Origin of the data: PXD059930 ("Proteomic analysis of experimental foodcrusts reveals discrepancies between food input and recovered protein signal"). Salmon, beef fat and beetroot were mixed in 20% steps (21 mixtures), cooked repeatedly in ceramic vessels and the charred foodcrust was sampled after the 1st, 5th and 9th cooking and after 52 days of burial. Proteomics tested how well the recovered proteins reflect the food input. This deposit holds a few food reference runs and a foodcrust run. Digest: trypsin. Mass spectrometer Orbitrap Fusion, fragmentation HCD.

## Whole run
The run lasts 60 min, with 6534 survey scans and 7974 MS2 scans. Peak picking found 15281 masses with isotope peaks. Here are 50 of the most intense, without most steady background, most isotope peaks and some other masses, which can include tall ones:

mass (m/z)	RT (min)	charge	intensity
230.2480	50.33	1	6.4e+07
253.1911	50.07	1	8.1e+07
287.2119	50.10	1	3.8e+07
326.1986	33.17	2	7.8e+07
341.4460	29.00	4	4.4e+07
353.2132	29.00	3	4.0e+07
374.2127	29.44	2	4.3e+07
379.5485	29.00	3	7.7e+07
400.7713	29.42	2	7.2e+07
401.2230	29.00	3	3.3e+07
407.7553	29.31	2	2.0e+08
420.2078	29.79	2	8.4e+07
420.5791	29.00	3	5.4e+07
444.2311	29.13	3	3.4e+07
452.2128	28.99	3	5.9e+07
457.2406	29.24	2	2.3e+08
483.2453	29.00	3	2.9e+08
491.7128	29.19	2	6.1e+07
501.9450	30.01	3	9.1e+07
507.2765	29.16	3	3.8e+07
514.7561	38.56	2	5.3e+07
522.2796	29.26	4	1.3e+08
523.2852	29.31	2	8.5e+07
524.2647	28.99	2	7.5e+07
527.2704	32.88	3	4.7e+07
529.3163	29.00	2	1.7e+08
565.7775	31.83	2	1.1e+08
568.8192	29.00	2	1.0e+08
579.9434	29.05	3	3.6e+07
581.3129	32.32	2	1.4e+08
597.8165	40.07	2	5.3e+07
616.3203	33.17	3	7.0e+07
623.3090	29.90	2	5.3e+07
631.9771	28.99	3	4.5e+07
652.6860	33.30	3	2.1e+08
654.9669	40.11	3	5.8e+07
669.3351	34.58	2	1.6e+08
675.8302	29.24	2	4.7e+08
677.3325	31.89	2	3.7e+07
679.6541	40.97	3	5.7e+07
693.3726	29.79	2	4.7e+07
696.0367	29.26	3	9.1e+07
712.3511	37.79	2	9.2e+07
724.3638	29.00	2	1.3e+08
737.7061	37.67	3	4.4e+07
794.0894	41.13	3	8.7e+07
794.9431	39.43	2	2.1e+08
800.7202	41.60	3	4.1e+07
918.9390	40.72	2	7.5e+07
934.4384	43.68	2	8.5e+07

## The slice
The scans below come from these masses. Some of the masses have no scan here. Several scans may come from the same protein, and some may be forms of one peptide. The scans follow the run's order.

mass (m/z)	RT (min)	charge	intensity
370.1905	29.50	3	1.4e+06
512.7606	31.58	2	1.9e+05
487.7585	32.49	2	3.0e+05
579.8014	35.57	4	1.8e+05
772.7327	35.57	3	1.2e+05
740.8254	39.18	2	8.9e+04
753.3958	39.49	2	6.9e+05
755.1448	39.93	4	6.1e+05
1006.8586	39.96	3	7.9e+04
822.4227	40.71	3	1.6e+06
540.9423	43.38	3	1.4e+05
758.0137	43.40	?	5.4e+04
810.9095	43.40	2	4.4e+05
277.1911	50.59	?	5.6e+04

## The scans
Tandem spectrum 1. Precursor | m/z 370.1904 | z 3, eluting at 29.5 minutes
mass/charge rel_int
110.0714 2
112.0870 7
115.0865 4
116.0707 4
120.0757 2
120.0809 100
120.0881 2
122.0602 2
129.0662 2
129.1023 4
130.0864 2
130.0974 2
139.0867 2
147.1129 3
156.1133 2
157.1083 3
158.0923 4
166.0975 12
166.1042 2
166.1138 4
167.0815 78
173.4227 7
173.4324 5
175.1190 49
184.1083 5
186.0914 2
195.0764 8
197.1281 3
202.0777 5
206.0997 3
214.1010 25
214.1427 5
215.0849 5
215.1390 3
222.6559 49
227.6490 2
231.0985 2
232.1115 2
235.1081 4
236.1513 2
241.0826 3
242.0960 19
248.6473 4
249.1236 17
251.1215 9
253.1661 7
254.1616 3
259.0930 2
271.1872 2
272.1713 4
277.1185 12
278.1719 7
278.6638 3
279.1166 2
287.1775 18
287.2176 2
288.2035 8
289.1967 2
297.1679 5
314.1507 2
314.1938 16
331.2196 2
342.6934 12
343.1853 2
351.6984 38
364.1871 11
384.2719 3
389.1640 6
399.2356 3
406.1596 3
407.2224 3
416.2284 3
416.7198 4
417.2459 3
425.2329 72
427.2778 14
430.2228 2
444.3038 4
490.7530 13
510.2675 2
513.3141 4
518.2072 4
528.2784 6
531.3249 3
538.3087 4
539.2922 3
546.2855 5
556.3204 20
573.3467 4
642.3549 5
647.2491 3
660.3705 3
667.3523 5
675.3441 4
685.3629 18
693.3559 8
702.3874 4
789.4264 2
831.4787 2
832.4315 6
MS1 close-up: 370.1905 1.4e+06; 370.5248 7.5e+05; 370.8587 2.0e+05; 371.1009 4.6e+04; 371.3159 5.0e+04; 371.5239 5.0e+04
Shortlist: {"QMFEEIRR": "firm"}
Fragment ions: 120.0809 -> imm(F) | 425.2329 -> y6^2+ | 175.1190 -> y1 | 222.6559 -> y3^2+ | 351.6984 -> y5^2+ | 556.3204 -> y4-NH3 | 242.0960 -> b2-H2O | 287.1775 -> y4^2+ | 685.3629 -> y5-NH3 | 249.1236 -> int. FE-CO | 314.1938 -> y2-NH3 | 427.2778 -> y3-NH3 | 490.7530 -> y7^2+ | 342.6934 -> y5-H2O^2+ | 277.1185 -> int. FE | 364.1871 -> p-H2O^3+ | 251.1215 -> int. MF-CO | 278.1719 -> y4-H2O^2+ | 112.0870 -> imm(R-NH3) | 389.1640 -> b3-H2O | 832.4315 -> y6-NH3 | 528.2784 -> int. EEIR | 214.1427 -> y3-NH3^2+ | 518.2072 -> b4-H2O | 158.0923 -> y1-NH3 | 416.7198 -> y6-NH3^2+ | 444.3038 -> y3 | 573.3467 -> y4 | 702.3874 -> y5 | 166.1138 -> y2^2+ | 241.0826 -> int. EE-H2O | 647.2491 -> b5-H2O | 157.1083 -> y1-H2O | 406.1596 -> int. FEE | 278.6638 -> y4-NH3^2+ | 399.2356 -> int. EIR | 416.2284 -> y6-H2O^2+ | 259.0930 -> int. EE | 331.2196 -> y2 | 232.1115 -> a2 | 279.1166 -> int. MF | 231.0985 -> int. EE-CO | 343.1853 -> y5-NH3^2+

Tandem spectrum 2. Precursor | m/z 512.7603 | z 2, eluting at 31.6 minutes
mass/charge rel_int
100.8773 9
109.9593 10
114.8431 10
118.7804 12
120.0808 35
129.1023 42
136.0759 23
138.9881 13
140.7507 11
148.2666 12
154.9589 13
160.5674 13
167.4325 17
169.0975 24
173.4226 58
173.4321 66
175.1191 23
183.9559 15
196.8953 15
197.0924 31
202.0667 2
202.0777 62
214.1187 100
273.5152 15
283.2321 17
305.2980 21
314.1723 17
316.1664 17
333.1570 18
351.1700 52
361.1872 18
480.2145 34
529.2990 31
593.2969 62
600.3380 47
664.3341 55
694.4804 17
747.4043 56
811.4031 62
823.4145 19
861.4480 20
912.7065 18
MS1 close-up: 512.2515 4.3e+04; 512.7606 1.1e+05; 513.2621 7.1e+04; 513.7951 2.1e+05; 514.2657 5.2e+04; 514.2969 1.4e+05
Shortlist: {"VNFALEM[Oxidation]GK": "firm"}
Fragment ions: 214.1187 -> b2 | 593.2969 -> y5 | 811.4031 -> y7 | 747.4043 -> y7-CH4SO | 664.3341 -> y6 | 351.1700 -> y3 | 600.3380 -> y6-CH4SO | 129.1023 -> y1-H2O | 120.0808 -> imm(F) | 480.2145 -> y4 | 197.0924 -> b2-NH3 | 529.2990 -> y5-CH4SO | 861.4480 -> y8-CH4SO | 333.1570 -> y3-H2O | 361.1872 -> b3 | 314.1723 -> int. ALE

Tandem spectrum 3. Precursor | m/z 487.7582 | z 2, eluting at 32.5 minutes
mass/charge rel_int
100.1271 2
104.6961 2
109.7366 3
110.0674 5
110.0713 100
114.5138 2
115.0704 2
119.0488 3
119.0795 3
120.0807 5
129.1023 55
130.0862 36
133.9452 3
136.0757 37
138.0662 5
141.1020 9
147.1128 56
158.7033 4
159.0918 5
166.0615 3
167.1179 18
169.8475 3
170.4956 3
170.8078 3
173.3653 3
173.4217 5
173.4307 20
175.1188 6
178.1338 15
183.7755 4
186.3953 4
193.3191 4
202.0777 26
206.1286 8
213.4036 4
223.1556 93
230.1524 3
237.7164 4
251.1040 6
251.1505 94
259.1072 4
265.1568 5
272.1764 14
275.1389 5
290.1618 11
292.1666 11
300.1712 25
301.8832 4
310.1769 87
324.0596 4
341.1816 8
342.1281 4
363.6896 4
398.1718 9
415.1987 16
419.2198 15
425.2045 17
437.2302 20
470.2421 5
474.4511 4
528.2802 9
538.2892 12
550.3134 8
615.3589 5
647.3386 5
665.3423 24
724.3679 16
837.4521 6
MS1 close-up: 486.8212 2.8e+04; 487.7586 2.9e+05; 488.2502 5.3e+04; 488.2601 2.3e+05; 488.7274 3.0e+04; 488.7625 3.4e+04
Shortlist: {"HLWLDYK": "firm"}
Fragment ions: 110.0713 -> imm(H) | 251.1505 -> b2 | 223.1556 -> a2 | 310.1769 -> y2 | 147.1128 -> y1 | 129.1023 -> y1-H2O | 136.0757 -> imm(Y) | 130.0862 -> y1-NH3 | 300.1712 -> int. LW | 665.3423 -> b5 | 437.2302 -> b3 | 425.2045 -> y3 | 724.3679 -> y5 | 415.1987 -> int. WLD | 419.2198 -> b3-H2O | 272.1764 -> int. LW-CO | 538.2892 -> y4 | 292.1666 -> y2-H2O | 528.2802 -> int. LWLD | 550.3134 -> b4 | 837.4521 -> y6 | 159.0918 -> imm(W)

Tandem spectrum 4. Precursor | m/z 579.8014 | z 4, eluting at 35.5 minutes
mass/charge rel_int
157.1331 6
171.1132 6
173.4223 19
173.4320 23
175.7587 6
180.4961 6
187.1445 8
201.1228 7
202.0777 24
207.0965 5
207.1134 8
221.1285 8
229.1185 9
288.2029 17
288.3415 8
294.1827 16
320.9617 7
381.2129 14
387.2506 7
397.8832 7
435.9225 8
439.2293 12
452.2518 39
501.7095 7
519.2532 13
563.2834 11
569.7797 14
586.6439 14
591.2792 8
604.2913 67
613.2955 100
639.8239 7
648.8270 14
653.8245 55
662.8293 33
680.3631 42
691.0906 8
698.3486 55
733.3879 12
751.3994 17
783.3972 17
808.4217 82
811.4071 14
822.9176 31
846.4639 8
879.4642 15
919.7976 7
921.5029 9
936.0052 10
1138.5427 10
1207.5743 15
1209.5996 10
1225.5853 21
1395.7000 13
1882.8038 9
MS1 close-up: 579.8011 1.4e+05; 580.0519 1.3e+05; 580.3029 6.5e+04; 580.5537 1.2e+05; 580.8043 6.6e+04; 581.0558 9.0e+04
Shortlist: {"TSHLTRDPTESVAIGAVEASFK": "firm"}
Fragment ions: 613.2955 -> b11^2+ | 808.4217 -> y8 | 604.2913 -> b11-H2O^2+ | 698.3486 -> b13^2+ | 653.8245 -> b12-H2O^2+ | 680.3631 -> y6 | 452.2518 -> y4 | 662.8293 -> b12^2+ | 1225.5853 -> b11 | 751.3994 -> y7 | 783.3972 -> b15^2+ | 294.1827 -> y2 | 1207.5743 -> b11-H2O | 381.2129 -> y3 | 569.7797 -> b10^2+ | 811.4071 -> b7 | 1395.7000 -> b13 | 439.2293 -> b4 | 733.3879 -> y7-H2O | 563.2834 -> y5-H2O | 1138.5427 -> b10 | 921.5029 -> y9 | 229.1185 -> int. VE | 201.1228 -> int. VE-CO | 171.1132 -> int. VA

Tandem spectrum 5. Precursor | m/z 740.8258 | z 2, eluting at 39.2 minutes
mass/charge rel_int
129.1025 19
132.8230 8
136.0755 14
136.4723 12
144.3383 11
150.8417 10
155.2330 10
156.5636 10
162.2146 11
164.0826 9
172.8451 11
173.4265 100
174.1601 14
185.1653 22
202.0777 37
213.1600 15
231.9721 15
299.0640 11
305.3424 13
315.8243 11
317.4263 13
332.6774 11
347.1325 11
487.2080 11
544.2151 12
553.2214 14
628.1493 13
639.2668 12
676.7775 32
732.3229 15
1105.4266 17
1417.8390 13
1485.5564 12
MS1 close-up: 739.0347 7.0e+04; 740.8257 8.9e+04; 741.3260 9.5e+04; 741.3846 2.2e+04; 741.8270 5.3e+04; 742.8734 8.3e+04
Shortlist: no peptide assigned

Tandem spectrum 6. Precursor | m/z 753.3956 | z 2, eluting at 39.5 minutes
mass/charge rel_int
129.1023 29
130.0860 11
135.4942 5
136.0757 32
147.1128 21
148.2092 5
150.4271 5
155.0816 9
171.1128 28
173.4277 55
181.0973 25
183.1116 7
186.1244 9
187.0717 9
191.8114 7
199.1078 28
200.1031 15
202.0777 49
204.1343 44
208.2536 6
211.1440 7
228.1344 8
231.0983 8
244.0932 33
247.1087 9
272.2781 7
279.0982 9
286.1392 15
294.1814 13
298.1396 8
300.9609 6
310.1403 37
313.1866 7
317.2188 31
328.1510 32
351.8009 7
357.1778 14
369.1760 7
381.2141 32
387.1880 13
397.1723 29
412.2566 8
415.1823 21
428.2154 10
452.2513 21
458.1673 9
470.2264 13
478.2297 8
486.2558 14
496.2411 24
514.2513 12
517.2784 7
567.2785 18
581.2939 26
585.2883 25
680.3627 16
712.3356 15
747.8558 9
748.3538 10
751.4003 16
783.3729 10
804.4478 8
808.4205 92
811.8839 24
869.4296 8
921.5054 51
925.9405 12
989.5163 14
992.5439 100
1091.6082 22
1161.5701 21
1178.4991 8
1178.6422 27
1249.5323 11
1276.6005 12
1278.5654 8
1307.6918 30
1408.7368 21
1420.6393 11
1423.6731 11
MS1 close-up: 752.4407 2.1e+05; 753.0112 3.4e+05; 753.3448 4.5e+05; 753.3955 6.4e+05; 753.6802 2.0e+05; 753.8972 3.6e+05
Relative to scan 4, the neutral mass is about 810.40 Da lighter. The peaks in common include that scan's y2, y3, y4, y6, y7, y8 and y9. Moved by the same mass: scan 4's b10 to 328.1510 (b3 here), b11 to 415.1823 (b4 here), b13 to 585.2883 (b6 here).
Shortlist: {"PTESVAIGAVEASFK": "firm"}
Fragment ions: 992.5439 -> y10 | 808.4205 -> y8 | 921.5054 -> y9 | 310.1403 -> b3-H2O | 328.1510 -> b3 | 381.2141 -> y3 | 1307.6918 -> y13 | 129.1023 -> y1-H2O | 397.1723 -> b4-H2O | 171.1128 -> a2 | 199.1078 -> b2 | 1178.6422 -> y12 | 581.2939 -> y5 | 181.0973 -> b2-H2O | 585.2883 -> b6 | 496.2411 -> b5-H2O | 1091.6082 -> y11 | 452.2513 -> y4 | 415.1823 -> b4 | 1408.7368 -> y14 | 147.1128 -> y1 | 567.2785 -> b6-H2O | 751.4003 -> y7 | 680.3627 -> y6 | 357.1778 -> int. GAVE | 486.2558 -> a5 | 294.1814 -> y2 | 387.1880 -> a4 | 514.2513 -> b5 | 130.0860 -> y1-NH3 | 228.1344 -> int. GAV | 231.0983 -> int. TE | 313.1866 -> int. AIGA

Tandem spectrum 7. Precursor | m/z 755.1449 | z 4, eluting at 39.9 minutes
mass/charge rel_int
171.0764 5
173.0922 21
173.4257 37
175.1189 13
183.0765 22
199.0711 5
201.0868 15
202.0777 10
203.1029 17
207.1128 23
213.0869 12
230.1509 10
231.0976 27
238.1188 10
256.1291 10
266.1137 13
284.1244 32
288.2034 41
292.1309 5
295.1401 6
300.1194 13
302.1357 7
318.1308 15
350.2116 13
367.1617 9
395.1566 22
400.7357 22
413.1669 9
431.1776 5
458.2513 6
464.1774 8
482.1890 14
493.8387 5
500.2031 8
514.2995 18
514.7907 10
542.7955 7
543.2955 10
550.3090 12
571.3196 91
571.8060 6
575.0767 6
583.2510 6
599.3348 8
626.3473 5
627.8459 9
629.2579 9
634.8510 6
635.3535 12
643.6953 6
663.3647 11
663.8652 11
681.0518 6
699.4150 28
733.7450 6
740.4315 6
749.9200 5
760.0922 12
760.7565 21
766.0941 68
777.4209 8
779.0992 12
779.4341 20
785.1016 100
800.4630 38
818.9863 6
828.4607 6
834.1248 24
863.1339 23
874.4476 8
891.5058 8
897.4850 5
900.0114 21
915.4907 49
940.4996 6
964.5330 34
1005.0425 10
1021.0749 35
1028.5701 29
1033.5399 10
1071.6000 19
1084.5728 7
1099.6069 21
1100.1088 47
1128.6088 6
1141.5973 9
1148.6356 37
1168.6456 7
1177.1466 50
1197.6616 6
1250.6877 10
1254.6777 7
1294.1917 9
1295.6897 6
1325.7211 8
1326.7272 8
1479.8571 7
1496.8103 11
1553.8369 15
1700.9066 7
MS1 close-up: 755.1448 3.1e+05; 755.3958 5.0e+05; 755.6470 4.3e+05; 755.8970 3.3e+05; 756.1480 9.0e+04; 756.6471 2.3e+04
Shortlist: {"EATESFGPGTIEYRPVAIALDTKGPEIR": "firm"}
Fragment ions: 785.1016 -> y22^3+ | 571.3196 -> y5 | 766.0941 -> y21^3+ | 1177.1466 -> y22^2+ | 915.4907 -> y8 | 1100.1088 -> y20^2+ | 288.2034 -> y2 | 800.4630 -> y7 | 1148.6356 -> y21^2+ | 1021.0749 -> y18^2+ | 964.5330 -> y17^2+ | 284.1244 -> b3-H2O | 1028.5701 -> y9 | 699.4150 -> y6 | 231.0976 -> int. TE | 834.1248 -> y23^3+ | 863.1339 -> y24^3+ | 400.7357 -> y7^2+ | 183.0765 -> b2-H2O | 173.0922 -> a2 | 1099.6069 -> y10 | 900.0114 -> y16^2+ | 1071.6000 -> y19^2+ | 514.2995 -> y4 | 203.1029 -> int. TE-CO | 201.0868 -> b2 | 318.1308 -> int. TES | 300.1194 -> int. TES-H2O | 175.1189 -> y1 | 350.2116 -> y6^2+ | 550.3090 -> y10^2+ | 213.0869 -> int. TE-H2O | 256.1291 -> int. PGT | 238.1188 -> int. PGT-H2O | 230.1509 -> int. TK | 514.7907 -> y9^2+ | 1250.6877 -> y23^2+ | 1294.1917 -> y24^2+ | 413.1669 -> b4-H2O | 500.2031 -> b5-H2O | 891.5058 -> y16-NH3^2+ | 302.1357 -> b3 | 1479.8571 -> y14 | 733.7450 -> y20^3+ | 681.0518 -> y18^3+ | 458.2513 -> y8^2+ | 740.4315 -> y14^2+ | 897.4850 -> y8-H2O | 431.1776 -> b4 | 292.1309 -> int. SFG

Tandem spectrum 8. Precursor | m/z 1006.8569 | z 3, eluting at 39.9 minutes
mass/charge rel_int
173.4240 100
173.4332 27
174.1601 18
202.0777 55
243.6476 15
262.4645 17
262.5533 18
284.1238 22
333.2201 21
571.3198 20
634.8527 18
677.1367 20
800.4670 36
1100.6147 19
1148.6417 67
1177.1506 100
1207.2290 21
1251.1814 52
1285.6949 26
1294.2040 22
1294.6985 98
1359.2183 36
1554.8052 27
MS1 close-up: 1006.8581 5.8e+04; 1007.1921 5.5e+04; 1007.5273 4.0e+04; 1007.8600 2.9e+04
Shortlist: {"EATESFGPGTIEYRPVAIALDTKGPEIR with an M+1 precursor": "tentative"}
Fragment ions: 1177.1506 -> y22^2+ | 1294.6985 -> y24^2+ isotope | 1148.6417 -> y21^2+ | 800.4670 -> y7 | 1285.6949 -> y24-NH3^2+ | 1294.2040 -> y24^2+ | 284.1238 -> b3-H2O | 571.3198 -> y5

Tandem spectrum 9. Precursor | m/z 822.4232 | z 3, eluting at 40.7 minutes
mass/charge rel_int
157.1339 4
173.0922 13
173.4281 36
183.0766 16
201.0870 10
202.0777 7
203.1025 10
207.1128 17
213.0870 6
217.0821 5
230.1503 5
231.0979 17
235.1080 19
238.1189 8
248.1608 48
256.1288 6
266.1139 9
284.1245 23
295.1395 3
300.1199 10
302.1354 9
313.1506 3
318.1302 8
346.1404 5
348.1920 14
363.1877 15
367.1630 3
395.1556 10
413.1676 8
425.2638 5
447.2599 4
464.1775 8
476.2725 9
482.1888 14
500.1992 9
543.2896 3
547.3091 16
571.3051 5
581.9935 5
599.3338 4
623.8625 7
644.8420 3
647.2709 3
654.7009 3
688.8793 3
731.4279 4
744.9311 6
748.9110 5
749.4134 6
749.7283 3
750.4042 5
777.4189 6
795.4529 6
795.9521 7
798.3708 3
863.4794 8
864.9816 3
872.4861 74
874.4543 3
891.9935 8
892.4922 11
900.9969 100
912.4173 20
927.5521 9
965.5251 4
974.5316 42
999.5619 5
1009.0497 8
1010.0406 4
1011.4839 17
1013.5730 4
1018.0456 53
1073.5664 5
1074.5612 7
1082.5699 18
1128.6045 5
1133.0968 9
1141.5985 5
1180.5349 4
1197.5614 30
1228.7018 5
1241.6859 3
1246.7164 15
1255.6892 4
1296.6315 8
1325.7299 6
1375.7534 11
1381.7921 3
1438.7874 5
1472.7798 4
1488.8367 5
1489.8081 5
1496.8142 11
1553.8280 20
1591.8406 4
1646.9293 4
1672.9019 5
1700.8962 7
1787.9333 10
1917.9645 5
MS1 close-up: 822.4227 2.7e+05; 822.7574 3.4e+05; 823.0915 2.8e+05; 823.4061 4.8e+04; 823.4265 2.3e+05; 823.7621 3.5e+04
Relative to scan 7, the neutral mass is about 552.30 Da lighter. Shared peaks include scan 7's b2 and b3. Moved by the same mass: that scan's y7 to 248.1608 (y2 here), y8 to 363.1877 (y3 here), y9 to 476.2725 (y4 here), y10 to 547.3091 (y5 here), y14 to 927.5521 (y9 here).
Shortlist: {"EATESFGPGTIEYRPVAIALDTK": "firm"}
Fragment ions: 900.9969 -> y17^2+ | 872.4861 -> y16^2+ | 1018.0456 -> y19^2+ | 248.1608 -> y2 | 974.5316 -> y18^2+ | 284.1245 -> b3-H2O | 235.1080 -> int. SF | 1082.5699 -> y20^2+ | 231.0979 -> int. TE | 207.1128 -> int. SF-CO | 183.0766 -> b2-H2O | 547.3091 -> y5 | 363.1877 -> y3 | 1246.7164 -> y11 | 173.0922 -> a2 | 1375.7534 -> y12 | 892.4922 -> y17-NH3^2+ | 201.0870 -> b2 | 300.1199 -> int. TES-H2O | 203.1025 -> int. TE-CO | 476.2725 -> y4 | 1133.0968 -> y21^2+ | 927.5521 -> y9 | 302.1354 -> b3 | 500.1992 -> b5-H2O | 413.1676 -> b4-H2O | 1009.0497 -> y19-H2O^2+ | 238.1189 -> int. PGT-H2O | 891.9935 -> y17-H2O^2+ | 863.4794 -> y16-H2O^2+ | 318.1302 -> int. TES | 623.8625 -> y11^2+ | 795.9521 -> y14^2+ isotope | 256.1288 -> int. PGT | 213.0870 -> int. TE-H2O | 795.4529 -> y14^2+ | 744.9311 -> y13^2+ | 230.1503 -> y2-H2O | 1488.8367 -> y13 | 1228.7018 -> y11-H2O | 217.0821 -> int. ES | 1073.5664 -> y20-H2O^2+ | 965.5251 -> y18-H2O^2+ | 731.4279 -> y7 | 647.2709 -> b6-H2O | 313.1506 -> int. GPGT

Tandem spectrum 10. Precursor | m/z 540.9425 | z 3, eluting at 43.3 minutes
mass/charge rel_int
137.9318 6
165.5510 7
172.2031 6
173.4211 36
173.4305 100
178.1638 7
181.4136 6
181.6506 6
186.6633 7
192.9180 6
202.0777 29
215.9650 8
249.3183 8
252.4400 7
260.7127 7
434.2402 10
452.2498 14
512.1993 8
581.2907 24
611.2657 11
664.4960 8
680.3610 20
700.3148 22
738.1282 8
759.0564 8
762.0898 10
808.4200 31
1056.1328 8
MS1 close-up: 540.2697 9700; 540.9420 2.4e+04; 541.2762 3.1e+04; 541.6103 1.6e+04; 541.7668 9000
Against scan 6, this peptide measures about 115.03 Da heavier. The peaks in common include scan 6's y4, y5, y6 and y8. Moved by the same mass: scan 6's b6 to 700.3148 (b7 here).
Shortlist: {"DPTESVAIGAVEASFK": "good"}
Fragment ions: 808.4200 -> y8 | 581.2907 -> y5 | 700.3148 -> b7 | 680.3610 -> y6 | 452.2498 -> y4 | 611.2657 -> b6-H2O | 434.2402 -> y4-H2O | 512.1993 -> b5-H2O

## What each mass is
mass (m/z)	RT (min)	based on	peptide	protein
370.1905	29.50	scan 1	QMFEEIRR	Pyruvate kinase (B5DGU1)
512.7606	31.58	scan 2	VNFALEM[Oxidation]GK	Pyruvate kinase (B5DGU1)
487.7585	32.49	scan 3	HLWLDYK	Pyruvate kinase (B5DGU1)
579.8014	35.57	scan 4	TSHLTRDPTESVAIGAVEASFK	Pyruvate kinase (B5DGU1)
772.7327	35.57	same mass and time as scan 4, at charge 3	TSHLTRDPTESVAIGAVEASFK	Pyruvate kinase (B5DGU1)
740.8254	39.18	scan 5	unknown	-
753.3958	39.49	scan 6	PTESVAIGAVEASFK	Pyruvate kinase (B5DGU1)
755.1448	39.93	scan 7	EATESFGPGTIEYRPVAIALDTKGPEIR	Pyruvate kinase (B5DGU1)
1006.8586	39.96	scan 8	EATESFGPGTIEYRPVAIALDTKGPEIR with an M+1 precursor (uncertain)	Pyruvate kinase (B5DGU1), if the peptide is right
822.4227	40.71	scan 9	EATESFGPGTIEYRPVAIALDTK	Pyruvate kinase (B5DGU1)
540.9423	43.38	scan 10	DPTESVAIGAVEASFK	Pyruvate kinase (B5DGU1)
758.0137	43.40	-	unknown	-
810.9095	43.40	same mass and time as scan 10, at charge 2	DPTESVAIGAVEASFK	Pyruvate kinase (B5DGU1)
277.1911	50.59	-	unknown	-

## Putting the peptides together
- Scans 1, 2, 3, 4, 6, 7, 9 and 10: 8 peptides of Pyruvate kinase (pk, B5DGU1, Salmo salar). These scans cover residues 92-119, 155-161, 392-421 and 489-497 of its 530 residues. Scan 8 may belong here too.